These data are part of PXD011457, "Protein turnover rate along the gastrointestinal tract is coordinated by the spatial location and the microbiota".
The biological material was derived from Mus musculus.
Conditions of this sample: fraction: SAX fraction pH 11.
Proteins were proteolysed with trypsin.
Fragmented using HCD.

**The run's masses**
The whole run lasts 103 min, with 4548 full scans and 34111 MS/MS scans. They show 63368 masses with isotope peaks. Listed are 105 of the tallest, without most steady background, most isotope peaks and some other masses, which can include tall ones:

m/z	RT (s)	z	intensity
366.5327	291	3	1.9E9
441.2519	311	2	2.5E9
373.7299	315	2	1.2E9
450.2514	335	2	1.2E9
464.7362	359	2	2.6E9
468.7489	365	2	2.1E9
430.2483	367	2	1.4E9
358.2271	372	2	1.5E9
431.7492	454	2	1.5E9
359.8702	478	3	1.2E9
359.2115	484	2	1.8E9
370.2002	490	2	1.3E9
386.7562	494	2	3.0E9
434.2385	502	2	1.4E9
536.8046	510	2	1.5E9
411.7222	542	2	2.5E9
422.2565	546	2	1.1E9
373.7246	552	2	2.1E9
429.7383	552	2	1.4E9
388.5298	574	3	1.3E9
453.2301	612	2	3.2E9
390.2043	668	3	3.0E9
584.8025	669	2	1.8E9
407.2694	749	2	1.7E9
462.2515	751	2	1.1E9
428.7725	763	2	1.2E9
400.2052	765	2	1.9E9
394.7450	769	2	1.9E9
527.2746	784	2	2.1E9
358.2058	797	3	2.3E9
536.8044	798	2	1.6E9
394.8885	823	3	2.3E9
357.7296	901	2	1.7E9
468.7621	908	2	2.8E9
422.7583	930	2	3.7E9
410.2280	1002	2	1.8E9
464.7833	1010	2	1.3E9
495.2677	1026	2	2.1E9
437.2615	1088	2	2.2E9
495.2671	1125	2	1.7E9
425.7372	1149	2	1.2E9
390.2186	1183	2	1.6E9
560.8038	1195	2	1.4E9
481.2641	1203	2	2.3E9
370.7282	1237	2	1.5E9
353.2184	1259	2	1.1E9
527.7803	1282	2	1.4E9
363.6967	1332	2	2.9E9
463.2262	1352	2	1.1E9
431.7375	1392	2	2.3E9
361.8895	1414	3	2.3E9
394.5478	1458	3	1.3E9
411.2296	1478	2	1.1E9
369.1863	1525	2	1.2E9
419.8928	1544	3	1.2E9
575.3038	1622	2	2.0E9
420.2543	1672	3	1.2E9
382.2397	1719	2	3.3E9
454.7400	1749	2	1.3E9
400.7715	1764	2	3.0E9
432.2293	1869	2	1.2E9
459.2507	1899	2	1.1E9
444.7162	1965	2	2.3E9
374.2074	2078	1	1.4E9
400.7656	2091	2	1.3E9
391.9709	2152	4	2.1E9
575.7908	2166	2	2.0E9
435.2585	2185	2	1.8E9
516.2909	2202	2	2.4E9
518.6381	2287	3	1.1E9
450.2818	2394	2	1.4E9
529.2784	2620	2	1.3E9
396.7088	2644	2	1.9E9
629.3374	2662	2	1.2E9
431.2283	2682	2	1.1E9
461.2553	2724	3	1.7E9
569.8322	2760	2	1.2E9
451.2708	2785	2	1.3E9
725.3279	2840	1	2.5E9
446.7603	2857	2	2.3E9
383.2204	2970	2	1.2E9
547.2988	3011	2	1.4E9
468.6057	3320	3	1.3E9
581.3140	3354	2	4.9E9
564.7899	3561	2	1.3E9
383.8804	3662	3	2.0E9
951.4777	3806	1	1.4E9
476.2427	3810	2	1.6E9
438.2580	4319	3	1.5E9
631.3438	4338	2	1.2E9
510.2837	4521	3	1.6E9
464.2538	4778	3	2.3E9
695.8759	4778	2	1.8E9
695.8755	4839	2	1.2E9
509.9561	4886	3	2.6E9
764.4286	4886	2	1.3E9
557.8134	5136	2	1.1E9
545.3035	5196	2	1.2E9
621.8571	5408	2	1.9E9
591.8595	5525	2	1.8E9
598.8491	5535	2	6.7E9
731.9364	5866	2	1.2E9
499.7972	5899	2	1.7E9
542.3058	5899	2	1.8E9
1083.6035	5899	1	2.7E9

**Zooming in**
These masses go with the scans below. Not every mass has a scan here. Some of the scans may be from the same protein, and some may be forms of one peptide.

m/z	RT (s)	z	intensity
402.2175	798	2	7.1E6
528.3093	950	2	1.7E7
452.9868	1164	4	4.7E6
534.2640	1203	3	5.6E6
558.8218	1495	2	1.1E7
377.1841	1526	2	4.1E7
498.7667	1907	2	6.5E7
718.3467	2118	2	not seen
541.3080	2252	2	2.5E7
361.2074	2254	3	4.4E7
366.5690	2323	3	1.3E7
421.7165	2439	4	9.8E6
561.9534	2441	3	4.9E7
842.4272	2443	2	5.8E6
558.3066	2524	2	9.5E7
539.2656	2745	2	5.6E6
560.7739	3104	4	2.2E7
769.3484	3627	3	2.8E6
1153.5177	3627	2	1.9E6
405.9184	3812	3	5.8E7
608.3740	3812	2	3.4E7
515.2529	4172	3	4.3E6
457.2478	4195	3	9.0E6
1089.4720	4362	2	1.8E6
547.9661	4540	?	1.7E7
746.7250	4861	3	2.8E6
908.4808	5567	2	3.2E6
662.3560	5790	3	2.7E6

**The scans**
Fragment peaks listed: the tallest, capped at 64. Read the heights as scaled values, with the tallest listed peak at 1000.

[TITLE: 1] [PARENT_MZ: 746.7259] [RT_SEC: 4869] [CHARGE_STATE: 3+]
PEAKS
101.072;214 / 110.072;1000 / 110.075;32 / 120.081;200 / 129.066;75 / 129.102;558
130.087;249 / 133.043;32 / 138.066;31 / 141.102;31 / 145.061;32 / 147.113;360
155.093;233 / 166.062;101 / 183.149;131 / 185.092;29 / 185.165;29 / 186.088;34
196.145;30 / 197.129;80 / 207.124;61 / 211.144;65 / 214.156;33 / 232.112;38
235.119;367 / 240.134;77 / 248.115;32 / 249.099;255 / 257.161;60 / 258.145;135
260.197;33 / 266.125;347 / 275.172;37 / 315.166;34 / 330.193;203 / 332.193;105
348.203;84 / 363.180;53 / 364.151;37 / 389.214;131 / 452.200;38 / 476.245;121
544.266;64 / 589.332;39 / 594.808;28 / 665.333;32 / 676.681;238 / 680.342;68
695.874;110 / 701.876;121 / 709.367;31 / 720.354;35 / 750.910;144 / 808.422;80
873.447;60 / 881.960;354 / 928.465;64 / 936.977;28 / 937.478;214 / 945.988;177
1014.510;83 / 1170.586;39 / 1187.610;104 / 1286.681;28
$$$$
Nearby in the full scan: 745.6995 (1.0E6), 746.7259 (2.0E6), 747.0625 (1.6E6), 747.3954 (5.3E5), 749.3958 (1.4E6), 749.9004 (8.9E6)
Fragment assignments:
| m/z | ion |
|---|---|
| 147.11 | y1 |
| 275.17 | y2 |
| 332.19 | y3 |
| 389.21 | y4 |
| 476.25 | y5 |
| 589.33 | y6 |
| 1187.61 | y12 |
| 1286.68 | y13 |
| 750.91 | y15²⁺ |
| 808.42 | y16²⁺ |
| 945.99 | y18²⁺ |
| 1014.51 | y19²⁺ |
| 676.68 | y19³⁺ |
| 211.14 | b2 |
| 348.20 | b3 |
| 881.96 | b16²⁺ |
| 129.10 | y1-H2O |
| 130.09 | y1-NH3 |
| 257.16 | y2-H2O |
| 258.15 | y2-NH3 |
| 315.17 | y3-NH3 |
| 1170.59 | y12-NH3 |
| 936.98 | y18-H2O²⁺ |
| 937.48 | y18-NH3²⁺ |
| 330.19 | b3-H2O |
| 720.35 | b6-H2O |
| 873.45 | b16-NH3²⁺ |
| 183.15 | a2 |
| 129.07 | internal-GA |
| 145.06 | internal-SG |
| 186.09 | internal-GQ |
| 207.12 | internal-PH-CO |
| 235.12 | internal-PH |
| 266.13 | internal-HQ |
| 363.18 | internal-PHQ |
| 364.15 | internal-FDT |
| 101.07 | immonium Q |
| 110.07 | immonium H |
| 120.08 | immonium F |
Match: LPHQFDTLVGERGAQLSGGQK
Assignment confidence: high
Source protein: ATP-dependent translocase ABCB1 (Abcb1a, P21447) (or a close relative)

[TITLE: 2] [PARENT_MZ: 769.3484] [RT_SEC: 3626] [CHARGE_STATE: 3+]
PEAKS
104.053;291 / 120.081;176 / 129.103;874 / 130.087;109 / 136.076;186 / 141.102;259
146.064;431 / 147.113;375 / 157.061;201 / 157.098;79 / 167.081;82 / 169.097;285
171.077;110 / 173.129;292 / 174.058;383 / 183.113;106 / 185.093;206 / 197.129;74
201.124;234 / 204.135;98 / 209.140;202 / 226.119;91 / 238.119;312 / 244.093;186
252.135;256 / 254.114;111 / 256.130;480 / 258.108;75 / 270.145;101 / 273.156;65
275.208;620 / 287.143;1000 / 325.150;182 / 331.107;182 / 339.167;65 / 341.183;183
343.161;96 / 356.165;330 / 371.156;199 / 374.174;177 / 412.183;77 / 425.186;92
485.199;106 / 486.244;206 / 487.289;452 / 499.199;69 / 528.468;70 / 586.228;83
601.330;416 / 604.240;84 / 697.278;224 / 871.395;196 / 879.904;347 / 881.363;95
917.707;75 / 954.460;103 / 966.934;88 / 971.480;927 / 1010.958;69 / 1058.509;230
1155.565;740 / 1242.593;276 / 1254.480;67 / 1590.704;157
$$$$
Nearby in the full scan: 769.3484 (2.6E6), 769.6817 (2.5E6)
Fragment assignments:
| m/z | ion |
|---|---|
| 147.11 | y1 |
| 275.21 | y2 |
| 487.29 | y4 |
| 601.33 | y5 |
| 971.48 | y9 |
| 486.24 | y9²⁺ |
| 1058.51 | y10 |
| 1155.57 | y11 |
| 1242.59 | y12 |
| 879.90 | y17²⁺ |
| 966.93 | y19²⁺ |
| 174.06 | b1 |
| 287.14 | b2 |
| 374.17 | b3 |
| 129.10 | y1-H2O |
| 130.09 | y1-NH3 |
| 954.46 | y9-NH3 |
| 871.40 | y17-NH3²⁺ |
| 356.17 | b3-H2O |
| 146.06 | a1 |
| 141.10 | internal-PA-CO |
| 157.10 | internal-SP-CO |
| 167.08 | internal-SP-H2O |
| 169.10 | internal-PA |
| 173.13 | internal-LS-CO |
| 183.11 | internal-LS-H2O |
| 185.09 | internal-SP |
| 201.12 | internal-LS |
| 238.12 | internal-SPA-H2O |
| 256.13 | internal-SPA |
| 339.17 | internal-PSPG |
| 341.18 | internal-PDK |
| 343.16 | internal-SSPA |
| 371.16 | internal-PGTD |
| 485.20 | internal-PGTDN |
| 604.24 | internal-PASC[Carbamidomethyl]TS |
| 104.05 | immonium M |
Match: [Acetyl]-MLSSSPASC[Carbamidomethyl]TSPSPGTDNPDKK
Assignment confidence: high
Source protein: Protein phosphatase 1 regulatory subunit 14D (Ppp1r14d, Q7TT52)

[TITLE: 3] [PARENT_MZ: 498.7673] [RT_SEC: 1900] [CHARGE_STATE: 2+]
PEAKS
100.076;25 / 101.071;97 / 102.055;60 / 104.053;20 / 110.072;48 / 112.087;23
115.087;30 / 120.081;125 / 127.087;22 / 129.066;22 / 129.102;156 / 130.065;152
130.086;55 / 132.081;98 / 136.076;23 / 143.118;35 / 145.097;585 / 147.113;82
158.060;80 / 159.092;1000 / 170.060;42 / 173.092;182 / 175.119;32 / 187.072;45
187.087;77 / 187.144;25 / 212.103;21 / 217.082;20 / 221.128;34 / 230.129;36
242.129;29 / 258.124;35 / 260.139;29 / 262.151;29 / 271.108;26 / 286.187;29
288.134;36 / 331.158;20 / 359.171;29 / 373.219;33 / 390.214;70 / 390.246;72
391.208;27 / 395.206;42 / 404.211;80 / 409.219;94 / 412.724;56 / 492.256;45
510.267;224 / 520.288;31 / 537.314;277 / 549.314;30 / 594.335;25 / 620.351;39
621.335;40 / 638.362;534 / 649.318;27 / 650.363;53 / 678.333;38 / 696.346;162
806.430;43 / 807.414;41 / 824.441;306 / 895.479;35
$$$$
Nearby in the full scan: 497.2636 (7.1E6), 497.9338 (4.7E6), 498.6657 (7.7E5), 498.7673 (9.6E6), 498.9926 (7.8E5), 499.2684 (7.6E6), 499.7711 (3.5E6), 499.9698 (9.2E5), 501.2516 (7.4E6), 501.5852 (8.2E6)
Fragment assignments:
| m/z | ion |
|---|---|
| 147.11 | y1 |
| 390.25 | y3 |
| 537.31 | y4 |
| 638.36 | y5 |
| 824.44 | y6 |
| 412.72 | y6²⁺ |
| 895.48 | y7 |
| 173.09 | b2 |
| 359.17 | b3 |
| 129.10 | y1-H2O |
| 130.09 | y1-NH3 |
| 286.19 | y2-NH3 |
| 373.22 | y3-NH3 |
| 520.29 | y4-NH3 |
| 620.35 | y5-H2O |
| 621.34 | y5-NH3 |
| 806.43 | y6-H2O |
| 807.41 | y6-NH3 |
| 404.21 | y6-NH3²⁺ |
| 145.10 | a2 |
| 230.13 | internal-AW-CO |
| 258.12 | internal-AW |
| 260.14 | internal-WT-CO |
| 288.13 | internal-WT |
| 391.21 | internal-FSR |
| 492.26 | internal-TFSR |
| 112.09 | immonium R-NH3 |
| 120.08 | immonium F |
| 159.09 | immonium W |
Match: TAWTFSRK
Assignment confidence: high
Source protein: Lactoylglutathione lyase (Glo1, Q9CPU0)

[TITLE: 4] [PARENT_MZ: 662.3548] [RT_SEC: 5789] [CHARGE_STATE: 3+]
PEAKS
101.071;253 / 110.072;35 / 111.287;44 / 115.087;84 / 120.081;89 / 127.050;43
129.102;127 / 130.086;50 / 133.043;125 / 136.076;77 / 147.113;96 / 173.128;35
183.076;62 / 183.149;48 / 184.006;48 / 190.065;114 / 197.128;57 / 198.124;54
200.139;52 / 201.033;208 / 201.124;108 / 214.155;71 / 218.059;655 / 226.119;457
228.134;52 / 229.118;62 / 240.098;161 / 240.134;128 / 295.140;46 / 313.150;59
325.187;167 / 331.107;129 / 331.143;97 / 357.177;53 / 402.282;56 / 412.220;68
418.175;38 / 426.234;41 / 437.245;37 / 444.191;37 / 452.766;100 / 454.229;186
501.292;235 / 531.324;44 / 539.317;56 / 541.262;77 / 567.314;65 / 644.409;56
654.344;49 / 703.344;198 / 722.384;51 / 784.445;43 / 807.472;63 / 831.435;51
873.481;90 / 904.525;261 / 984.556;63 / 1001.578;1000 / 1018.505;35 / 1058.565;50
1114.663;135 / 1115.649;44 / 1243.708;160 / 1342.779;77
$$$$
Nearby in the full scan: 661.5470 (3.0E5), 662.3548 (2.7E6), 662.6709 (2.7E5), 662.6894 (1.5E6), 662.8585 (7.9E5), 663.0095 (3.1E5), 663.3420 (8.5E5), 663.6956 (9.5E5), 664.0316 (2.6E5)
Fragment assignments:
| m/z | ion |
|---|---|
| 147.11 | y1 |
| 402.28 | y3 |
| 531.32 | y4 |
| 644.41 | y5 |
| 807.47 | y6 |
| 904.53 | y7 |
| 452.77 | y7²⁺ |
| 1001.58 | y8 |
| 501.29 | y8²⁺ |
| 1114.66 | y9 |
| 1243.71 | y10 |
| 1342.78 | y11 |
| 784.45 | y13²⁺ |
| 218.06 | b2 |
| 331.14 | b3 |
| 418.18 | b4 |
| 129.10 | y1-H2O |
| 130.09 | y1-NH3 |
| 984.56 | y8-NH3 |
| 190.07 | a2 |
| 173.13 | internal-IS-CO |
| 198.12 | internal-PQ-CO |
| 200.14 | internal-QV-CO |
| 201.12 | internal-IS |
| 226.12 | internal-PQ |
| 228.13 | internal-QV |
| 229.12 | internal-VE |
| 295.14 | internal-SPQ-H2O |
| 313.15 | internal-SPQ |
| 325.19 | internal-PQV |
| 357.18 | internal-QVE |
| 412.22 | internal-SPQV |
| 426.23 | internal-ISPQ |
| 454.23 | internal-PQVE |
| 567.31 | internal-PQVEL |
| 101.07 | immonium Q |
| 133.04 | immonium C(cam) |
| 136.08 | immonium Y |
Match: GC[Carbamidomethyl]ISPQVELPPYLERVK
Assignment confidence: high
Source protein: WD and tetratricopeptide repeats protein 1 (Wdtc1, Q80ZK9)

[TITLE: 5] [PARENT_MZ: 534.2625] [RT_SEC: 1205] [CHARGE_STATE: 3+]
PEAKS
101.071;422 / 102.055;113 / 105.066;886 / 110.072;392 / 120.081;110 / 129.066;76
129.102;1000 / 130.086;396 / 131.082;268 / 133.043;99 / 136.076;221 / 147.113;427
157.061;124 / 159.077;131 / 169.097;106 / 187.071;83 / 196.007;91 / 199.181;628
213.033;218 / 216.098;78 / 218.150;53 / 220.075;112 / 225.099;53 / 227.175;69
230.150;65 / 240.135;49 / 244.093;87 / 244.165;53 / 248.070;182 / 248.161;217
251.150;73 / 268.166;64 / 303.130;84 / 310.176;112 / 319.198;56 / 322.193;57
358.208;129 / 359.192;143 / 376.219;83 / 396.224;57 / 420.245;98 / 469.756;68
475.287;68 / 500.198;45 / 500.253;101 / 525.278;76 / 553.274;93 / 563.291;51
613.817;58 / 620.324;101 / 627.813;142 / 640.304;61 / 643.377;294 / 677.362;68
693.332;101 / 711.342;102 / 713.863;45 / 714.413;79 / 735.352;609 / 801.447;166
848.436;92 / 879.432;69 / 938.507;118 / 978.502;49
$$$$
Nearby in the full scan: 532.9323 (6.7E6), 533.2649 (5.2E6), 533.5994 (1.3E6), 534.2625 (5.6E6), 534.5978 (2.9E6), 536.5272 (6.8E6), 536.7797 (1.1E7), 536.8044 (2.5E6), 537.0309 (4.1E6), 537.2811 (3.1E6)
Fragment assignments:
| m/z | ion |
|---|---|
| 147.11 | y1 |
| 248.16 | y2 |
| 376.22 | y3 |
| 475.29 | y4 |
| 643.38 | y6 |
| 322.19 | y6²⁺ |
| 714.41 | y7 |
| 801.45 | y8 |
| 938.51 | y9 |
| 469.76 | y9²⁺ |
| 677.36 | y13²⁺ |
| 248.07 | b2 |
| 129.10 | y1-H2O |
| 130.09 | y1-NH3 |
| 230.15 | y2-H2O |
| 358.21 | y3-H2O |
| 359.19 | y3-NH3 |
| 220.08 | a2 |
| 240.14 | internal-APA |
| 268.17 | internal-PAV |
| 303.13 | internal-SSQ |
| 396.22 | internal-PAVQ |
| 101.07 | immonium Q |
| 110.07 | immonium H |
| 133.04 | immonium C(cam) |
Match: SC[Carbamidomethyl]SSQLHSAPAVQTK
Assignment confidence: high
Source protein: Trifunctional enzyme subunit beta, mitochondrial (Hadhb, Q99JY0)

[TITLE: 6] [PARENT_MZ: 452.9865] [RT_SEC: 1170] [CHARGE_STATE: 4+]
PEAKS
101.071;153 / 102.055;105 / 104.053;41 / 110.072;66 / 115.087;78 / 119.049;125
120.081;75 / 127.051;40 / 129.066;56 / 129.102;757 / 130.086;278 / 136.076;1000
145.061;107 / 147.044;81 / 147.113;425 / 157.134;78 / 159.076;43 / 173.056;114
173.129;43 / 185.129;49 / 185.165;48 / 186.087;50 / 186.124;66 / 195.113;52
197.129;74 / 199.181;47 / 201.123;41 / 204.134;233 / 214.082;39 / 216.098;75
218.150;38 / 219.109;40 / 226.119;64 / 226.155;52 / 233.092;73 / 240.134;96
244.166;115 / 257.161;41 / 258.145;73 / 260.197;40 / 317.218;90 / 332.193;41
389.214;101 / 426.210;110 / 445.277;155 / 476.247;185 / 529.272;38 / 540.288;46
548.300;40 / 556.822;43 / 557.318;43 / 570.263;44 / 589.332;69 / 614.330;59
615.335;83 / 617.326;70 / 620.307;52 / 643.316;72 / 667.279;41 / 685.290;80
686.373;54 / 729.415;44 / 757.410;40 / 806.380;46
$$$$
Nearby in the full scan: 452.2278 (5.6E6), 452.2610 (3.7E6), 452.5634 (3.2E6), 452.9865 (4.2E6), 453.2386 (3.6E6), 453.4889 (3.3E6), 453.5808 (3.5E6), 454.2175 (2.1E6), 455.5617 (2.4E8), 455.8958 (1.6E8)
Fragment assignments:
| m/z | ion |
|---|---|
| 147.11 | y1 |
| 332.19 | y3 |
| 389.21 | y4 |
| 195.11 | y4²⁺ |
| 476.25 | y5 |
| 589.33 | y6 |
| 806.38 | b7 |
| 129.10 | y1-H2O |
| 130.09 | y1-NH3 |
| 257.16 | y2-H2O |
| 258.15 | y2-NH3 |
| 757.41 | y15-H2O²⁺ |
| 101.07 | immonium Q |
| 136.08 | immonium Y |
Match: YNTRVGDKGTQLSGGQK
Assignment confidence: fairly high
Source protein: ATP-dependent translocase ABCB1 (Abcb1a, P21447) (or a close relative)
Probably mixed in: DGSPRGDPQGALGK, 3+, precursor 452.23. Ions: b2 173.06, y2 204.13, y3 317.22, y5 445.28, b6 570.26, b7 685.29

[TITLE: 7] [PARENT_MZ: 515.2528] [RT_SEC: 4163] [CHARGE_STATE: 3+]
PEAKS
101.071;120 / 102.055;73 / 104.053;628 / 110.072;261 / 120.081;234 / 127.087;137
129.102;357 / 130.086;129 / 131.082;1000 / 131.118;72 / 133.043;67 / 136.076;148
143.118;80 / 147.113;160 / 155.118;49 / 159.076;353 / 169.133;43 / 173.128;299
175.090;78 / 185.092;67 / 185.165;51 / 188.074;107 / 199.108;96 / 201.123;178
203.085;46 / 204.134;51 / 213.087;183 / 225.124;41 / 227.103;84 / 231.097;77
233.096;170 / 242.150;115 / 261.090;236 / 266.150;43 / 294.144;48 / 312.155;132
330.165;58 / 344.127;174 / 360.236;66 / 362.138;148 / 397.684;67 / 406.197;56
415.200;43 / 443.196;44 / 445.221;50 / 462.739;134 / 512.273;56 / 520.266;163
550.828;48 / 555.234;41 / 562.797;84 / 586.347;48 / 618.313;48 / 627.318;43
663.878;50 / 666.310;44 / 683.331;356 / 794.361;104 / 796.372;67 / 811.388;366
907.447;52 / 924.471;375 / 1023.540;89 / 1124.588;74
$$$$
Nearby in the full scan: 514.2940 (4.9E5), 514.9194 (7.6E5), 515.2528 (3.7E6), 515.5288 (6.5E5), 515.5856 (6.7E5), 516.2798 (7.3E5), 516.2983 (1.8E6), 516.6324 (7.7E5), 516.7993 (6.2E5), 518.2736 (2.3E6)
Fragment assignments:
| m/z | ion |
|---|---|
| 147.11 | y1 |
| 204.13 | y2 |
| 360.24 | y3 |
| 520.27 | y4 |
| 683.33 | y5 |
| 811.39 | y6 |
| 406.20 | y6²⁺ |
| 924.47 | y7 |
| 462.74 | y7²⁺ |
| 1023.54 | y8 |
| 512.27 | y8²⁺ |
| 1124.59 | y9 |
| 562.80 | y9²⁺ |
| 627.32 | y10²⁺ |
| 159.08 | b2 |
| 129.10 | y1-H2O |
| 130.09 | y1-NH3 |
| 794.36 | y6-NH3 |
| 397.68 | y6-NH3²⁺ |
| 907.45 | y7-NH3 |
| 618.31 | y10-H2O²⁺ |
| 131.08 | a2 |
| 173.13 | internal-TV-CO |
| 175.09 | internal-AM-CO |
| 201.12 | internal-TV |
| 203.09 | internal-AM |
| 213.09 | internal-ET-H2O |
| 231.10 | internal-ET |
| 233.10 | internal-ME-CO |
| 242.15 | internal-LQ |
| 261.09 | internal-ME |
| 312.16 | internal-ETV-H2O |
| 330.17 | internal-ETV |
| 344.13 | internal-MET-H2O |
| 362.14 | internal-MET |
| 101.07 | immonium Q |
| 102.06 | immonium E |
| 104.05 | immonium M |
| 133.04 | immonium C(cam) |
| 136.08 | immonium Y |
Match: SAMETVLQYC[Carbamidomethyl]RGK picked at isotope +1
Assignment confidence: high
Source protein: Supervillin (Svil, Q8K4L3)

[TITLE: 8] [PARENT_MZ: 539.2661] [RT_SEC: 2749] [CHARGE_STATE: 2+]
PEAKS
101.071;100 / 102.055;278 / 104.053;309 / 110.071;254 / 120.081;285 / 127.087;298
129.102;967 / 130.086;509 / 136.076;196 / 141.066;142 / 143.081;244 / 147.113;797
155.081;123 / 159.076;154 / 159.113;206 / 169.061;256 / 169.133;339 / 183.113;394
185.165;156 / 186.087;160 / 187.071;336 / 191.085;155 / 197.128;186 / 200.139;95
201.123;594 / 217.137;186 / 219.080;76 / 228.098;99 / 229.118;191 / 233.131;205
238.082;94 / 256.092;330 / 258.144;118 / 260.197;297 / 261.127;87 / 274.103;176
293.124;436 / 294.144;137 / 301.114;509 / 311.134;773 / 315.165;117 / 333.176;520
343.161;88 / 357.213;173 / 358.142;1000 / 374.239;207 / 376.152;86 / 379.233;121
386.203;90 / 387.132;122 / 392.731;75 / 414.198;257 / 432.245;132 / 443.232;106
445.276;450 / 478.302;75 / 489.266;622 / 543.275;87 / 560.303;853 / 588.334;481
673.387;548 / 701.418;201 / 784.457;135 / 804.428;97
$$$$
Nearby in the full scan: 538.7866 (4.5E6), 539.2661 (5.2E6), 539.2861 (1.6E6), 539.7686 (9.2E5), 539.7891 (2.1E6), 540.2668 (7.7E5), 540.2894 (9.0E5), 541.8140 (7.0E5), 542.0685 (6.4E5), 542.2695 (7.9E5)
Fragment assignments:
| m/z | ion |
|---|---|
| 147.11 | y1 |
| 260.20 | y2 |
| 374.24 | y3 |
| 445.28 | y4 |
| 560.30 | y5 |
| 673.39 | y6 |
| 804.43 | y7 |
| 187.07 | b2 |
| 274.10 | b3 |
| 129.10 | y1-H2O |
| 130.09 | y1-NH3 |
| 357.21 | y3-NH3 |
| 543.28 | y5-NH3 |
| 169.06 | b2-H2O |
| 256.09 | b3-H2O |
| 387.13 | b4-H2O |
| 102.06 | a1 |
| 159.08 | a2 |
| 301.11 | internal-DAN |
| 414.20 | internal-IDAN |
| 104.05 | immonium M |
Match: EGSMIDANLK
Assignment confidence: high
Source protein: Conserved oligomeric Golgi complex subunit 4 (Cog4, Q8R1U1)
Probably mixed in: EVM[Oxidation]IVGVGEK, 2+, precursor 538.79. Ions: b2 229.12, y3 333.18, b3 376.15, y4 432.25, y5 489.27, y6 588.33, y7 701.42

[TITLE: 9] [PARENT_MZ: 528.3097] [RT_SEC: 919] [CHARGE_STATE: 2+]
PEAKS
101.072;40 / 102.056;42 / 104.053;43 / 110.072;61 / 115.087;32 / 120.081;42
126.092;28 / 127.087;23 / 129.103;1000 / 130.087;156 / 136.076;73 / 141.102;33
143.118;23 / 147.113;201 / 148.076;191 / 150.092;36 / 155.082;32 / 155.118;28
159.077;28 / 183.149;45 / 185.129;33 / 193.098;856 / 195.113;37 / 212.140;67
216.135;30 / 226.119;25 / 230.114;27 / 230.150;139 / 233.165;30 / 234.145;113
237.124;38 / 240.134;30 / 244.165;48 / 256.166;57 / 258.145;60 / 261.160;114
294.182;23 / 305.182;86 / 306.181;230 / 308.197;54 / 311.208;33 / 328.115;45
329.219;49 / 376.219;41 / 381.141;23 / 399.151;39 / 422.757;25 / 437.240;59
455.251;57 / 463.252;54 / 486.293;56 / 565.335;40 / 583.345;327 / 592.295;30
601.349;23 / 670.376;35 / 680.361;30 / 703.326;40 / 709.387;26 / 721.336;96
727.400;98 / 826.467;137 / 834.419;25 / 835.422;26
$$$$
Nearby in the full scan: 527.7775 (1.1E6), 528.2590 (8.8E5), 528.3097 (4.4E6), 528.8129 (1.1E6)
Fragment assignments:
| m/z | ion |
|---|---|
| 147.11 | y1 |
| 486.29 | y4 |
| 583.35 | y5 |
| 670.38 | y6 |
| 727.40 | y7 |
| 826.47 | y8 |
| 230.15 | b2 |
| 329.22 | b3 |
| 129.10 | y1-H2O |
| 130.09 | y1-NH3 |
| 258.15 | y2-H2O |
| 565.34 | y5-H2O |
| 709.39 | y7-H2O |
| 212.14 | b2-H2O |
| 311.21 | b3-H2O |
| 308.20 | internal-PPL |
| 437.24 | internal-PPLE |
| 102.06 | immonium E |
Match: TKVGSPPLEK
Assignment confidence: high
Source protein: Trifunctional enzyme subunit beta, mitochondrial (Hadhb, Q99JY0)

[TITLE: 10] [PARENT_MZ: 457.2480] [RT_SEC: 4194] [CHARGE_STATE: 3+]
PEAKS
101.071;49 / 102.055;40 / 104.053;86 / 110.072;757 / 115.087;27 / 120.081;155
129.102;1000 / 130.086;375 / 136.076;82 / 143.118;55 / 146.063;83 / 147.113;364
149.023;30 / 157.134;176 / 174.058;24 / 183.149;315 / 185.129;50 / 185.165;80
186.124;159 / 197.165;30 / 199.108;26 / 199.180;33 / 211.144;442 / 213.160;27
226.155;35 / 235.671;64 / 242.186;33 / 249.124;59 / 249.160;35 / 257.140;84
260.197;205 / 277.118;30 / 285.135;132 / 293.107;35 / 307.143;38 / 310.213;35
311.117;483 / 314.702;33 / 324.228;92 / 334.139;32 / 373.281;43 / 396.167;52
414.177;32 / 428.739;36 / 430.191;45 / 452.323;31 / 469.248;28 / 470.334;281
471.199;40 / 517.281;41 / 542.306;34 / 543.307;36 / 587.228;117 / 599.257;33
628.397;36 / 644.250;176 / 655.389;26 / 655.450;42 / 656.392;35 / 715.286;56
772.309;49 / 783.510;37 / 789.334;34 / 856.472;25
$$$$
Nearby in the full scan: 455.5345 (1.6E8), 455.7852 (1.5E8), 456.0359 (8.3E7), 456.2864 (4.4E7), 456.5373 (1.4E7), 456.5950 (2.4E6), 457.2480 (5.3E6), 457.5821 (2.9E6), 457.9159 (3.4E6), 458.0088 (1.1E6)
Fragment assignments:
| m/z | ion |
|---|---|
| 147.11 | y1 |
| 260.20 | y2 |
| 373.28 | y3 |
| 470.33 | y4 |
| 235.67 | y4²⁺ |
| 655.45 | y6 |
| 783.51 | y8 |
| 174.06 | b1 |
| 311.12 | b2 |
| 587.23 | b4 |
| 644.25 | b5 |
| 715.29 | b6 |
| 772.31 | b7 |
| 129.10 | y1-H2O |
| 130.09 | y1-NH3 |
| 242.19 | y2-H2O |
| 452.32 | y4-H2O |
| 293.11 | b2-H2O |
| 146.06 | a1 |
| 430.19 | a3 |
| 183.15 | internal-PL-CO |
| 186.12 | internal-GK |
| 211.14 | internal-PL |
| 226.16 | internal-KP |
| 249.12 | internal-FE-CO |
| 257.14 | internal-HF-CO |
| 277.12 | internal-FE |
| 285.14 | internal-HF |
| 324.23 | internal-PLI |
| 334.14 | internal-FEG |
| 396.17 | internal-HFE-H2O |
| 414.18 | internal-HFE |
| 471.20 | internal-HFEG |
| 102.06 | immonium E |
| 104.05 | immonium M |
| 110.07 | immonium H |
| 120.08 | immonium F |
Match: [Acetyl]-MHFEGAGKPLIK
Assignment confidence: high
Source protein: Makorin, ring finger protein 2, opposite strand (Mkrn2os, D3Z393)

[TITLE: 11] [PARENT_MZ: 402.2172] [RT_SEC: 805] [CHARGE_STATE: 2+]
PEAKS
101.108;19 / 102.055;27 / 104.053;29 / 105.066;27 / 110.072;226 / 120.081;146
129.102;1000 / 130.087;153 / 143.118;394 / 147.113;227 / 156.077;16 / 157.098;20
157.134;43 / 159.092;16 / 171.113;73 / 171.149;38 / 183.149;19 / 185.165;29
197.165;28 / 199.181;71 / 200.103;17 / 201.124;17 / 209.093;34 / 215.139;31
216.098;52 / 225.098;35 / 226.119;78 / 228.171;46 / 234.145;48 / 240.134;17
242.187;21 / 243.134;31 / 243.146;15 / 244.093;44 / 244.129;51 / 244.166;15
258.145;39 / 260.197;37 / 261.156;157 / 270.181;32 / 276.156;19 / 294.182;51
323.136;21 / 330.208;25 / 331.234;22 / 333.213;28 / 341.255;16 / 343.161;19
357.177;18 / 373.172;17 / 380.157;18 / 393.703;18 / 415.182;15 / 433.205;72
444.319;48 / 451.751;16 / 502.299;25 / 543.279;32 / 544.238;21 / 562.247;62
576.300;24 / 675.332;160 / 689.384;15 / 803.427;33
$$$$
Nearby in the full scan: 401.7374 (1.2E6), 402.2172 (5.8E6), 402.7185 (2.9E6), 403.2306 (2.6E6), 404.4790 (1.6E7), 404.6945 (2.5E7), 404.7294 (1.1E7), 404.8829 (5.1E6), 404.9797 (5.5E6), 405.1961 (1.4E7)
Fragment assignments:
| m/z | ion |
|---|---|
| 147.11 | y1 |
| 261.16 | y2 |
| 433.21 | y4 |
| 562.25 | y5 |
| 675.33 | y6 |
| 242.19 | b2 |
| 543.28 | b5 |
| 129.10 | y1-H2O |
| 130.09 | y1-NH3 |
| 243.15 | y2-H2O |
| 244.13 | y2-NH3 |
| 544.24 | y5-H2O |
| 101.11 | a1 |
| 393.70 | precursor-NH3²⁺ |
| 803.43 | precursor |
| 415.18 | internal-LEGD |
| 102.06 | immonium E |
Match: KLEGDNK
Assignment confidence: high
Source protein: Fatty acid-binding protein, liver (Fabp1, P12710)

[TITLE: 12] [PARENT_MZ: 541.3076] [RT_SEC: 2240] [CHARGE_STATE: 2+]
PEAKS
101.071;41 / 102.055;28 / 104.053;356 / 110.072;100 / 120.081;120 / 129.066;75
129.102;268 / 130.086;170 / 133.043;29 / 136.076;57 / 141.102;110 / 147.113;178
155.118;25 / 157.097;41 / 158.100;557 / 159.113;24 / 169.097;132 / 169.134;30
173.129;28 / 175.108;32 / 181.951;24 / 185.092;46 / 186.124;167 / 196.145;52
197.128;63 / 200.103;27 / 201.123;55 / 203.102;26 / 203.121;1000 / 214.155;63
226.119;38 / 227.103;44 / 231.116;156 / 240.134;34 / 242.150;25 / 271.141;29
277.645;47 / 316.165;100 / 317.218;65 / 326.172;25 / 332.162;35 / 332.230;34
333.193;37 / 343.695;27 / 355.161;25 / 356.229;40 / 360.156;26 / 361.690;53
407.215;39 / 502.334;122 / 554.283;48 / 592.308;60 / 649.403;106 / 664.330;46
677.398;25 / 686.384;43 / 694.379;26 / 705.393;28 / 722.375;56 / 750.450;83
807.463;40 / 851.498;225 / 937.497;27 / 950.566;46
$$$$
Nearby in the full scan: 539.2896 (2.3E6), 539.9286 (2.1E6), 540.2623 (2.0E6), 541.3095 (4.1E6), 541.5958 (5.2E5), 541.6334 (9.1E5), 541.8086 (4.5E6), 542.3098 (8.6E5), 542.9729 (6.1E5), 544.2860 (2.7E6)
Fragment assignments:
| m/z | ion |
|---|---|
| 147.11 | y1 |
| 317.22 | y3 |
| 502.33 | y4 |
| 649.40 | y5 |
| 750.45 | y6 |
| 851.50 | y7 |
| 950.57 | y8 |
| 231.12 | b2 |
| 332.16 | b3 |
| 129.10 | y1-H2O |
| 130.09 | y1-NH3 |
| 203.12 | a2 |
| 173.13 | internal-VT-CO |
| 175.11 | internal-TT-CO |
| 185.09 | internal-TT-H2O |
| 201.12 | internal-VT |
| 203.10 | internal-TT |
| 333.19 | internal-FK[Carbamidomethyl] |
| 356.23 | internal-K[Carbamidomethyl]GI |
| 104.05 | immonium M |
| 120.08 | immonium F |
Match: MVTTFK[Carbamidomethyl]GIK
Assignment confidence: medium
Source protein: Fatty acid-binding protein, liver (Fabp1, P12710), if the peptide is right

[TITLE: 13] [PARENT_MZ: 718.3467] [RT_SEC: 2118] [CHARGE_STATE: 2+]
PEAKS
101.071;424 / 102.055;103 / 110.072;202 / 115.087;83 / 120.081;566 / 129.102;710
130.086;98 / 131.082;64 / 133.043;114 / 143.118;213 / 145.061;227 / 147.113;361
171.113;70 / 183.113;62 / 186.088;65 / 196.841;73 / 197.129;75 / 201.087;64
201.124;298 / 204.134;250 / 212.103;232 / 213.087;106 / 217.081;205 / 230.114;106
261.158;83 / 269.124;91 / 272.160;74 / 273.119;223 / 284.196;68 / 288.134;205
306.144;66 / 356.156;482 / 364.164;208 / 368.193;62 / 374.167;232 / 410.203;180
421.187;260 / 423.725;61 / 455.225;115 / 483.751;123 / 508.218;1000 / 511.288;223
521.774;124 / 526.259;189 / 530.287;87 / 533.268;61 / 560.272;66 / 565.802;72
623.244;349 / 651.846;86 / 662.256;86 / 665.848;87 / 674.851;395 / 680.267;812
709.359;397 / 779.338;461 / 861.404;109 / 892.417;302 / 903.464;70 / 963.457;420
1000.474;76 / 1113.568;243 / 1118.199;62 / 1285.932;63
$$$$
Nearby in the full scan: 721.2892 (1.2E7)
Fragment assignments:
| m/z | ion |
|---|---|
| 147.11 | y1 |
| 204.13 | y2 |
| 364.16 | y3 |
| 421.19 | y4 |
| 508.22 | y5 |
| 623.24 | y6 |
| 680.27 | y7 |
| 779.34 | y8 |
| 892.42 | y9 |
| 963.46 | y10 |
| 145.06 | b2 |
| 273.12 | b3 |
| 374.17 | b4 |
| 129.10 | y1-H2O |
| 130.09 | y1-NH3 |
| 662.26 | y7-H2O |
| 356.16 | b4-H2O |
| 455.23 | b5-H2O |
| 526.26 | b6-H2O |
| 143.12 | internal-VA-CO |
| 171.11 | internal-VA |
| 183.11 | internal-TV-H2O |
| 186.09 | internal-GQ |
| 201.12 | internal-TV |
| 212.10 | internal-QT-H2O |
| 230.11 | internal-QT |
| 272.16 | internal-TVA |
| 284.20 | internal-VAL |
| 101.07 | immonium Q |
| 133.04 | immonium C(cam) |
Match: SGQTVALVGN[Deamidated]SGC[Carbamidomethyl]GK
Assignment confidence: high
Source protein: ATP-dependent translocase ABCB1 (Abcb1a, P21447) (or a close relative)

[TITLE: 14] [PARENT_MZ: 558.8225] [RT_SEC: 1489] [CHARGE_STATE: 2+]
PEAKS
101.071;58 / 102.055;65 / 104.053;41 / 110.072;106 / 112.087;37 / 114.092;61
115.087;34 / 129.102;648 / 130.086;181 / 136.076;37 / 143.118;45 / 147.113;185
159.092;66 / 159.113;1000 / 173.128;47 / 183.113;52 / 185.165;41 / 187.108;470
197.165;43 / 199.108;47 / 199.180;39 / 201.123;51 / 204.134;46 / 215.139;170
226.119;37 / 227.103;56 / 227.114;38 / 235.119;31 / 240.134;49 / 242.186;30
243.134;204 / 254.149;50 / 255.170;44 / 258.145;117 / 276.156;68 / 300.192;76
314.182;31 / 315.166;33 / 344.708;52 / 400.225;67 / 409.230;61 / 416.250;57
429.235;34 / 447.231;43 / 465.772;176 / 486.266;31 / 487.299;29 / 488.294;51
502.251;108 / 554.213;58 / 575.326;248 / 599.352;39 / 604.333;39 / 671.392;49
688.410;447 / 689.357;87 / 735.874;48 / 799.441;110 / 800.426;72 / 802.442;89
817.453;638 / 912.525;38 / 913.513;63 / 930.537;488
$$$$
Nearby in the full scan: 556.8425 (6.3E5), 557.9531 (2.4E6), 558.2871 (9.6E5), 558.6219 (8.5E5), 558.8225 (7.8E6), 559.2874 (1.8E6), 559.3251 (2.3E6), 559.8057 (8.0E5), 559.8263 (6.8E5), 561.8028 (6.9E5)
Fragment assignments:
| m/z | ion |
|---|---|
| 147.11 | y1 |
| 204.13 | y2 |
| 488.29 | y4 |
| 575.33 | y5 |
| 688.41 | y6 |
| 344.71 | y6²⁺ |
| 817.45 | y7 |
| 409.23 | y7²⁺ |
| 930.54 | y8 |
| 465.77 | y8²⁺ |
| 187.11 | b2 |
| 300.19 | b3 |
| 429.24 | b4 |
| 913.51 | b8 |
| 129.10 | y1-H2O |
| 130.09 | y1-NH3 |
| 314.18 | y3-H2O |
| 315.17 | y3-NH3 |
| 799.44 | y7-H2O |
| 800.43 | y7-NH3 |
| 400.23 | y7-H2O²⁺ |
| 912.53 | y8-H2O |
| 159.11 | a2 |
| 173.13 | internal-LS-CO |
| 183.11 | internal-LS-H2O |
| 201.12 | internal-LS |
| 215.14 | internal-IE-CO |
| 243.13 | internal-IE |
| 486.27 | internal-ELSR |
| 101.07 | immonium Q |
| 102.06 | immonium E |
| 112.09 | immonium R-NH3 |
Match: SVIELSRQGK
Assignment confidence: high
Source protein: Conserved oligomeric Golgi complex subunit 4 (Cog4, Q8R1U1)

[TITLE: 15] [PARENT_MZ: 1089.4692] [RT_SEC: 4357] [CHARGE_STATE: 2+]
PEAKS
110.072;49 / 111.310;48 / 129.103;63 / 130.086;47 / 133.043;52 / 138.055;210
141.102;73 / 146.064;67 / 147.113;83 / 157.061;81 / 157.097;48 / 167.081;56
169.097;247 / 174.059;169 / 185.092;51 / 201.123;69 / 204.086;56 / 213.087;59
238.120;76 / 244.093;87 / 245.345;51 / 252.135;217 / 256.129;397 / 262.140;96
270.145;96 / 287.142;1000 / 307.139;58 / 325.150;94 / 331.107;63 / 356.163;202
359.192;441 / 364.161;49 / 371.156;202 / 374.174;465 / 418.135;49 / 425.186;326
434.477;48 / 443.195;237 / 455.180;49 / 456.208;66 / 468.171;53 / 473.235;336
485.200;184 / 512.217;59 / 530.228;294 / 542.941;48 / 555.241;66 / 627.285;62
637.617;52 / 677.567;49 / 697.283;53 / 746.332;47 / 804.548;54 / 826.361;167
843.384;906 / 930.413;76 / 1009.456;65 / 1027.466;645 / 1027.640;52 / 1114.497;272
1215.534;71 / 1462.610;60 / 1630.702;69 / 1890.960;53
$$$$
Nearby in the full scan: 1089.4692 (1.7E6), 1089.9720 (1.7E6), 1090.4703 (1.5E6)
Relative to scan 2, the neutral mass is about 128.10 Da lighter. Recurring here: scan 2's b1, b2, b3 and y1. Moved by the same mass: scan 2's y4 to 359.19 (y3 here), y5 to 473.24 (y4 here), y9 to 843.38 (y8 here), y10 to 930.41 (y9 here), y11 to 1027.47 (y10 here).
Fragment assignments:
| m/z | ion |
|---|---|
| 147.11 | y1 |
| 262.14 | y2 |
| 359.19 | y3 |
| 473.24 | y4 |
| 746.33 | y7 |
| 843.38 | y8 |
| 930.41 | y9 |
| 1027.47 | y10 |
| 1114.50 | y11 |
| 1462.61 | y14 |
| 1630.70 | y16 |
| 174.06 | b1 |
| 287.14 | b2 |
| 374.17 | b3 |
| 129.10 | y1-H2O |
| 130.09 | y1-NH3 |
| 456.21 | y4-NH3 |
| 826.36 | y8-NH3 |
| 1009.46 | y10-H2O |
| 356.16 | b3-H2O |
| 443.20 | b4-H2O |
| 530.23 | b5-H2O |
| 627.29 | b6-H2O |
| 146.06 | a1 |
| 141.10 | internal-PA-CO |
| 157.10 | internal-SP-CO |
| 167.08 | internal-SP-H2O |
| 169.10 | internal-PA |
| 185.09 | internal-SP |
| 201.12 | internal-LS |
| 213.09 | internal-PD |
| 238.12 | internal-SPA-H2O |
| 256.13 | internal-SPA |
| 371.16 | internal-PGTD |
| 485.20 | internal-PGTDN |
| 555.24 | internal-PSPGTD |
| 133.04 | immonium C(cam) |
Match: [Acetyl]-MLSSSPASC[Carbamidomethyl]TSPSPGTDNPDK
Assignment confidence: high
Source protein: Protein phosphatase 1 regulatory subunit 14D (Ppp1r14d, Q7TT52)

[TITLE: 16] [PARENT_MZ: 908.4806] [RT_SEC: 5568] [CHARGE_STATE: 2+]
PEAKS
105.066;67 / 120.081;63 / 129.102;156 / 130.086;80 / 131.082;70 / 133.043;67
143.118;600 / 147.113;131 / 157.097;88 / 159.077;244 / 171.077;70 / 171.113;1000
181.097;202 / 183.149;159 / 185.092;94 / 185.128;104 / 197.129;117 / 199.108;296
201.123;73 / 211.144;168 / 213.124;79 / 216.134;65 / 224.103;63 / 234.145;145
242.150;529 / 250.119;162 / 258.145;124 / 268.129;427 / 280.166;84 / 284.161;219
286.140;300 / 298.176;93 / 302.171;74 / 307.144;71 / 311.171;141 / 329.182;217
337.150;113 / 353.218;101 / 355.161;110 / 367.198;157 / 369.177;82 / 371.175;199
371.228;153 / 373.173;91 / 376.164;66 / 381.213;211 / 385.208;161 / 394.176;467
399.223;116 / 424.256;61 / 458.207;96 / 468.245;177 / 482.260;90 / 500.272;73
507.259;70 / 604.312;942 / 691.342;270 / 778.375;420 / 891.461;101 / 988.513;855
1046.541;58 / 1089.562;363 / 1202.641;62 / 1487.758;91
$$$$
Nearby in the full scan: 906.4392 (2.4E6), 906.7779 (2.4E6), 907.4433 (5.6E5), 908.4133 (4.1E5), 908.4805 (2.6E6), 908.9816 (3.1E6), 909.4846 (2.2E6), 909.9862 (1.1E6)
Fragment assignments:
| m/z | ion |
|---|---|
| 147.11 | y1 |
| 234.15 | y2 |
| 394.18 | y3 |
| 507.26 | y4 |
| 604.31 | y5 |
| 691.34 | y6 |
| 778.38 | y7 |
| 891.46 | y8 |
| 988.51 | y9 |
| 1089.56 | y10 |
| 1202.64 | y11 |
| 171.11 | b2 |
| 242.15 | b3 |
| 329.18 | b4 |
| 129.10 | y1-H2O |
| 130.09 | y1-NH3 |
| 216.13 | y2-H2O |
| 376.16 | y3-H2O |
| 311.17 | b4-H2O |
| 143.12 | a2 |
| 131.08 | internal-AS-CO |
| 157.10 | internal-SP-CO |
| 159.08 | internal-AS |
| 181.10 | internal-PT-H2O |
| 183.15 | internal-PI-CO |
| 185.09 | internal-SP |
| 185.13 | internal-LA |
| 199.11 | internal-PT |
| 201.12 | internal-SI |
| 211.14 | internal-PI |
| 268.13 | internal-SPT-H2O |
| 280.17 | internal-PIS-H2O |
| 284.16 | internal-TSI-H2O |
| 286.14 | internal-SPT |
| 298.18 | internal-PIS |
| 302.17 | internal-TSI |
| 371.18 | internal-PLC[Carbamidomethyl] |
| 373.17 | internal-SPTS |
| 385.21 | internal-PISS |
| 399.22 | internal-PTSI |
| 458.21 | internal-SPLC[Carbamidomethyl] |
| 482.26 | internal-PISSP |
| 500.27 | internal-PTSIT |
| 133.04 | immonium C(cam) |
Match: GLASPTSITPISSPLC[Carbamidomethyl]SK
Assignment confidence: high
Source protein: Supervillin (Svil, Q8K4L3)

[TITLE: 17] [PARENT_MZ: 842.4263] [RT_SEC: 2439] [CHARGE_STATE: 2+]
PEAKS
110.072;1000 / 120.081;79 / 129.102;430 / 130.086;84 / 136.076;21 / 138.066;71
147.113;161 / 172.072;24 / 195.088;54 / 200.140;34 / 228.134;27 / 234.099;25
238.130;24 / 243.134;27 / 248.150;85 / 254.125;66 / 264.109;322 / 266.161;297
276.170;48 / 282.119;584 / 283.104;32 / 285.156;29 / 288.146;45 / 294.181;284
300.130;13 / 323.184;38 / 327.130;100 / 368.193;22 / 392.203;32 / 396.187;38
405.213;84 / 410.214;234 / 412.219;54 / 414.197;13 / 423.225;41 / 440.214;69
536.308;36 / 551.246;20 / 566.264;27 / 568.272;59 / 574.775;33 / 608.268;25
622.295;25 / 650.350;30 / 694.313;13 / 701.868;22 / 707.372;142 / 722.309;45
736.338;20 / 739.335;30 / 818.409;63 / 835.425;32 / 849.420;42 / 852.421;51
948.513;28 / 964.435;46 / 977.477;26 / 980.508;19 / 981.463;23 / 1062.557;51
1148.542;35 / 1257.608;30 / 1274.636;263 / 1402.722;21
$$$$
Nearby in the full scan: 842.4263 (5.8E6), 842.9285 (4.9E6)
Fragment assignments:
| m/z | ion |
|---|---|
| 147.11 | y1 |
| 294.18 | y2 |
| 423.23 | y3 |
| 536.31 | y4 |
| 650.35 | y5 |
| 707.37 | y6 |
| 835.43 | y7 |
| 948.51 | y8 |
| 1062.56 | y9 |
| 1274.64 | y11 |
| 1402.72 | y12 |
| 701.87 | y12²⁺ |
| 282.12 | b3 |
| 410.21 | b4 |
| 622.30 | b6 |
| 736.34 | b7 |
| 849.42 | b8 |
| 977.48 | b9 |
| 1148.54 | b11 |
| 574.78 | b11²⁺ |
| 129.10 | y1-H2O |
| 130.09 | y1-NH3 |
| 276.17 | y2-H2O |
| 405.21 | y3-H2O |
| 818.41 | y7-NH3 |
| 1257.61 | y11-NH3 |
| 264.11 | b3-H2O |
| 392.20 | b4-H2O |
| 566.26 | b11-NH3²⁺ |
| 254.13 | a3 |
| 172.07 | internal-GN |
| 195.09 | internal-GH |
| 200.14 | internal-NI-CO |
| 228.13 | internal-NI |
| 243.13 | internal-LE |
| 266.16 | internal-HK |
| 285.16 | internal-GNL |
| 300.13 | internal-QGN |
| 323.18 | internal-GHK |
| 327.13 | internal-PDN |
| 414.20 | internal-GNLE |
| 440.21 | internal-PDNI |
| 568.27 | internal-PDNIQ |
| 110.07 | immonium H |
| 120.08 | immonium F |
Match: SGHKPDNIQGNLEFK
Assignment confidence: high
Source protein: ATP-dependent translocase ABCB1 (Abcb1a, P21447)

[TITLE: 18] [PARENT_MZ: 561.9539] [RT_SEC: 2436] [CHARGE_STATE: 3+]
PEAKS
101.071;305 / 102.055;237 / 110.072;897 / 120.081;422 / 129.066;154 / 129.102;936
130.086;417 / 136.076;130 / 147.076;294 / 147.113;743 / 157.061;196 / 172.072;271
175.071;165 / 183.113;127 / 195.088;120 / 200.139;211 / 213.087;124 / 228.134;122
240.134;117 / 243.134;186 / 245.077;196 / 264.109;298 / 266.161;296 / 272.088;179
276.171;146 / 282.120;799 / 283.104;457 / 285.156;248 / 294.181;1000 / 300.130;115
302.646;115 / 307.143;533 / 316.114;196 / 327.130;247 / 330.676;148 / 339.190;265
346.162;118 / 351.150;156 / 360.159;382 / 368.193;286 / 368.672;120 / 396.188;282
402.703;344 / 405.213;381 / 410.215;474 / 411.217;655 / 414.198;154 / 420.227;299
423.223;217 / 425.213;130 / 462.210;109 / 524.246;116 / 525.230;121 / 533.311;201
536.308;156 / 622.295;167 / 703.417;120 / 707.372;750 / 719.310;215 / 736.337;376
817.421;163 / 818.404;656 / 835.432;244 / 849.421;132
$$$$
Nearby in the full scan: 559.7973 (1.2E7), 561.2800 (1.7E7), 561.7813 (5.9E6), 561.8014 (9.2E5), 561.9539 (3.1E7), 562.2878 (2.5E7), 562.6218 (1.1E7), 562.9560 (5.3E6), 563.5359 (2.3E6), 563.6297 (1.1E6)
The same neutral mass as scan 17, in a different charge state and at about the same time. Shared peaks include scan 17's b7, b8, y1, y2, y3, y4, y6 and y7.
Fragment assignments:
| m/z | ion |
|---|---|
| 147.11 | y1 |
| 294.18 | y2 |
| 423.22 | y3 |
| 536.31 | y4 |
| 707.37 | y6 |
| 835.43 | y7 |
| 282.12 | b3 |
| 410.22 | b4 |
| 622.30 | b6 |
| 736.34 | b7 |
| 368.67 | b7²⁺ |
| 849.42 | b8 |
| 425.21 | b8²⁺ |
| 129.10 | y1-H2O |
| 130.09 | y1-NH3 |
| 276.17 | y2-H2O |
| 405.21 | y3-H2O |
| 817.42 | y7-H2O |
| 818.40 | y7-NH3 |
| 264.11 | b3-H2O |
| 302.65 | b6-H2O²⁺ |
| 719.31 | b7-NH3 |
| 360.16 | b7-NH3²⁺ |
| 172.07 | internal-GN |
| 195.09 | internal-GH |
| 200.14 | internal-NI-CO |
| 213.09 | internal-PD |
| 228.13 | internal-NI |
| 243.13 | internal-LE |
| 266.16 | internal-HK |
| 285.16 | internal-GNL |
| 300.13 | internal-QGN |
| 327.13 | internal-PDN |
| 414.20 | internal-GNLE |
| 101.07 | immonium Q |
| 102.06 | immonium E |
| 110.07 | immonium H |
| 120.08 | immonium F |
Match: SGHKPDNIQGNLEFK
Assignment confidence: high
Source protein: ATP-dependent translocase ABCB1 (Abcb1a, P21447)

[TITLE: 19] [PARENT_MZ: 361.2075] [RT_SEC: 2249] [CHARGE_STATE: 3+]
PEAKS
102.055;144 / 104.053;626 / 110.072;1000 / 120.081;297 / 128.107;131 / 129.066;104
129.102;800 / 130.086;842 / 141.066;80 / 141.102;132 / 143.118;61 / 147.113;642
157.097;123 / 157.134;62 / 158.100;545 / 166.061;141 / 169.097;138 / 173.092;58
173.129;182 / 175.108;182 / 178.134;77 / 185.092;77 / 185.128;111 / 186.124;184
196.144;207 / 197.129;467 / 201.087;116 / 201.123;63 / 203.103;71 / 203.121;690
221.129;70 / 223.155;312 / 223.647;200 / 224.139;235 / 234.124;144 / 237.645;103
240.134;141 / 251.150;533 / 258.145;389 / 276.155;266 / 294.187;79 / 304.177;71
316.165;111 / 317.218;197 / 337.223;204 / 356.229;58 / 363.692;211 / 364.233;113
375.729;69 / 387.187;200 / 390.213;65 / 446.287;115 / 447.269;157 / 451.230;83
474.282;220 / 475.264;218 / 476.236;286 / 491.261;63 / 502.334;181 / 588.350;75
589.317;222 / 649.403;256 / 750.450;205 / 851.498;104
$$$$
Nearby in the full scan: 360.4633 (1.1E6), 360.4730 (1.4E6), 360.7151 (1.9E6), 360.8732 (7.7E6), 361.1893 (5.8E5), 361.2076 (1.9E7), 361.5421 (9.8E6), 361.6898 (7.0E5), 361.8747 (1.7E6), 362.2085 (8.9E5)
Fragment assignments:
| m/z | ion |
|---|---|
| 147.11 | y1 |
| 276.16 | y2 |
| 203.10 | y3²⁺ |
| 476.24 | y4 |
| 589.32 | y5 |
| 363.69 | y6²⁺ |
| 129.10 | y1-H2O |
| 130.09 | y1-NH3 |
| 258.15 | y2-H2O |
| 387.19 | y3-H2O |
| 224.14 | b2-H2O |
| 337.22 | b3-H2O |
| 474.28 | b4-H2O |
| 475.26 | b4-NH3 |
| 237.65 | b4-H2O²⁺ |
| 588.35 | b5-NH3 |
| 294.19 | b5-H2O²⁺ |
| 364.23 | internal-LLH |
| 451.23 | internal-HLAE |
| 102.06 | immonium E |
| 110.07 | immonium H |
Match: QLLHLAEEK picked at isotope +1
Assignment confidence: fairly high
Source protein: Vigilin (Hdlbp, Q8VDJ3)

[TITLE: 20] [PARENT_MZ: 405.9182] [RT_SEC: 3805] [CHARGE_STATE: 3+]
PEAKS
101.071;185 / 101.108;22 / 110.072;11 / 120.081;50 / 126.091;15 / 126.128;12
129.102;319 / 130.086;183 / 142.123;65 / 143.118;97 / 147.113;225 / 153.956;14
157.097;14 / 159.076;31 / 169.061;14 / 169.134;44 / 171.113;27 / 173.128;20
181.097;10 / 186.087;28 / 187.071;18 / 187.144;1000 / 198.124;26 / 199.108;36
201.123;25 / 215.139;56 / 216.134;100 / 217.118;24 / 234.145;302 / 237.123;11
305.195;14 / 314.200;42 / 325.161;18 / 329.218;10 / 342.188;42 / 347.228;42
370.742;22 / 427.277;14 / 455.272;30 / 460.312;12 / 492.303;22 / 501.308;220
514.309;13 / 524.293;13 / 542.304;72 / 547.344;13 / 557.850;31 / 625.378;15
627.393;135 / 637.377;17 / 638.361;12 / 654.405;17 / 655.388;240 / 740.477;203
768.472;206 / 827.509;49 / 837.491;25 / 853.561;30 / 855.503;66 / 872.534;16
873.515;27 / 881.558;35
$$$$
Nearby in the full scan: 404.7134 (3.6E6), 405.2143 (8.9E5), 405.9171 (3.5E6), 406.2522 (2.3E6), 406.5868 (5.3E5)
Fragment assignments:
| m/z | ion |
|---|---|
| 147.11 | y1 |
| 234.15 | y2 |
| 347.23 | y3 |
| 460.31 | y4 |
| 547.34 | y5 |
| 501.31 | y9²⁺ |
| 557.85 | y10²⁺ |
| 215.14 | b2 |
| 129.10 | y1-H2O |
| 130.09 | y1-NH3 |
| 216.13 | y2-H2O |
| 217.12 | y2-NH3 |
| 329.22 | y3-H2O |
| 492.30 | y9-H2O²⁺ |
| 187.14 | a2 |
| 143.12 | internal-LG-CO |
| 171.11 | internal-LG |
| 173.13 | internal-LS-CO |
| 186.09 | internal-GQ |
| 201.12 | internal-LS |
| 342.19 | internal-GQR |
| 455.27 | internal-LGQR |
| 101.07 | immonium Q |
| 101.11 | immonium K |
Match: TLGQRLSLLSK
Assignment confidence: high
Source protein: Trifunctional enzyme subunit beta, mitochondrial (Hadhb, Q99JY0)

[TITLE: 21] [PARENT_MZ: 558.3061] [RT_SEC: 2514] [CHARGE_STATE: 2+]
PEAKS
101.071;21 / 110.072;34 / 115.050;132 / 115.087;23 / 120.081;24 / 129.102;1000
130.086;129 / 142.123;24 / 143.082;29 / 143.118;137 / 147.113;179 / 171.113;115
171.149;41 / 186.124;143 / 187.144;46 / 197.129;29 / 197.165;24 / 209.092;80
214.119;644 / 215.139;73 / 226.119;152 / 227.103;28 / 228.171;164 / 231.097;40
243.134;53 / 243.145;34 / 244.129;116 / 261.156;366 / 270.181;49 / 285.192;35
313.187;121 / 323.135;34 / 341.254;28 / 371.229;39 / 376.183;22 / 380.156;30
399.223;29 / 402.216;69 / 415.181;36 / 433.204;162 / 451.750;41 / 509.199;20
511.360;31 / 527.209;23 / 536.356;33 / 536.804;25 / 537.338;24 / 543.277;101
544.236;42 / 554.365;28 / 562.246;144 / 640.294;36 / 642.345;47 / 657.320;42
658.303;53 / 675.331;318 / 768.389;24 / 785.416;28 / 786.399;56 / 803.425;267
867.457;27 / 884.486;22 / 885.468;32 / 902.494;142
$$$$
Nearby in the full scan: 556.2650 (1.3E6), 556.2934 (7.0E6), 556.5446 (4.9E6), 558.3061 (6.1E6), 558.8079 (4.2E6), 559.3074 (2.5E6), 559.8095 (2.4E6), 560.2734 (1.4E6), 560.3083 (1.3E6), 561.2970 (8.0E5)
Compared with scan 11, this peptide measures about 312.18 Da heavier. Shared peaks include scan 11's y1, y2, y4, y5 and y6. Shifted by that mass: scan 11's b2 to 554.37 (b5 here).
Fragment assignments:
| m/z | ion |
|---|---|
| 147.11 | y1 |
| 261.16 | y2 |
| 376.18 | y3 |
| 433.20 | y4 |
| 562.25 | y5 |
| 675.33 | y6 |
| 803.43 | y7 |
| 402.22 | y7²⁺ |
| 902.49 | y8 |
| 451.75 | y8²⁺ |
| 115.05 | b1 |
| 214.12 | b2 |
| 313.19 | b3 |
| 554.37 | b5 |
| 129.10 | y1-H2O |
| 130.09 | y1-NH3 |
| 243.15 | y2-H2O |
| 244.13 | y2-NH3 |
| 544.24 | y5-H2O |
| 657.32 | y6-H2O |
| 658.30 | y6-NH3 |
| 785.42 | y7-H2O |
| 786.40 | y7-NH3 |
| 884.49 | y8-H2O |
| 885.47 | y8-NH3 |
| 536.36 | b5-H2O |
| 537.34 | b5-NH3 |
| 186.12 | a2 |
| 285.19 | a3 |
| 215.14 | internal-LE-CO |
| 228.17 | internal-VK |
| 243.13 | internal-LE |
| 341.25 | internal-VKL |
| 371.23 | internal-KLE |
| 415.18 | internal-LEGD |
Match: [Carbamyl]-AVVKLEGDNK
Assignment confidence: fairly high
Source protein: Fatty acid-binding protein, liver (Fabp1, P12710)

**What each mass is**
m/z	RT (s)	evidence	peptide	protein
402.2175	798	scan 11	KLEGDNK	Fabp1
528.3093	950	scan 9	TKVGSPPLEK	Hadhb
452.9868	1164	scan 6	YNTRVGDKGTQLSGGQK	Abcb1a (or a close relative)
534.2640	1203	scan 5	SC[Carbamidomethyl]SSQLHSAPAVQTK	Hadhb
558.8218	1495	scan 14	SVIELSRQGK	Cog4
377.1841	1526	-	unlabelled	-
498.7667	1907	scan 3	TAWTFSRK	Glo1
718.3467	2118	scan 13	SGQTVALVGN[Deamidated]SGC[Carbamidomethyl]GK	Abcb1a (or a close relative)
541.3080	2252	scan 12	MVTTFK[Carbamidomethyl]GIK (uncertain)	Fabp1, if the peptide is right
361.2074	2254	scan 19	QLLHLAEEK picked at isotope +1	Hdlbp
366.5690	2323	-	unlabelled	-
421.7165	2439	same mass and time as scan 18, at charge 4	SGHKPDNIQGNLEFK	Abcb1a
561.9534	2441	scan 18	SGHKPDNIQGNLEFK	Abcb1a
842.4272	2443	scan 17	SGHKPDNIQGNLEFK	Abcb1a
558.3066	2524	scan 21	[Carbamyl]-AVVKLEGDNK	Fabp1
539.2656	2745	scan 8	EGSMIDANLK	Cog4
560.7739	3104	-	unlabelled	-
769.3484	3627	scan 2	[Acetyl]-MLSSSPASC[Carbamidomethyl]TSPSPGTDNPDKK	Ppp1r14d
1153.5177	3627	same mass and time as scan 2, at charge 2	[Acetyl]-MLSSSPASC[Carbamidomethyl]TSPSPGTDNPDKK	Ppp1r14d
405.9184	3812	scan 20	TLGQRLSLLSK	Hadhb
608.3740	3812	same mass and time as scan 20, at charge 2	TLGQRLSLLSK	Hadhb
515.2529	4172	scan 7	SAMETVLQYC[Carbamidomethyl]RGK picked at isotope +1	Svil
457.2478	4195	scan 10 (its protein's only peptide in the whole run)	[Acetyl]-MHFEGAGKPLIK	Mkrn2os (rests on one peptide)
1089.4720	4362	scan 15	[Acetyl]-MLSSSPASC[Carbamidomethyl]TSPSPGTDNPDK	Ppp1r14d
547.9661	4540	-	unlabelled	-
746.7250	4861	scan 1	LPHQFDTLVGERGAQLSGGQK	Abcb1a (or a close relative)
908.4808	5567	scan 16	GLASPTSITPISSPLC[Carbamidomethyl]SK	Svil
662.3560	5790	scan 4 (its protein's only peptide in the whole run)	GC[Carbamidomethyl]ISPQVELPPYLERVK	Wdtc1 (rests on one peptide)

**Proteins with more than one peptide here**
- Scans 1, 6, 13, 17 and 18: 4 peptides of ATP-dependent translocase ABCB1 (Abcb1a, P21447). These scans cover residues 377-391, 415-429, 512-532 and 1161-1177 of its 1276 residues. 3 of the peptides could also come from a close relative.
- Scans 2 and 15: 2 peptides of Protein phosphatase 1 regulatory subunit 14D (Ppp1r14d, Q7TT52). These scans cover residues 1-22 of its 146 residues.
- Scans 5, 9 and 20: 3 peptides of Trifunctional enzyme subunit beta, mitochondrial (Hadhb, Q99JY0). These scans cover residues 28-42, 192-202 and 408-417 of its 475 residues.
- Scans 7 and 16: 2 peptides of Supervillin (Svil, Q8K4L3). These scans cover residues 1178-1195 and 2038-2050 of its 2170 residues.
- Scans 8 and 14: 2 peptides of Conserved oligomeric Golgi complex subunit 4 (Cog4, Q8R1U1). These scans cover residues 167-186 of its 785 residues.
- Scans 11 and 21: 2 peptides of Fatty acid-binding protein, liver (Fabp1, P12710). These scans cover residues 81-90 of its 127 residues. Scan 12 may belong here too.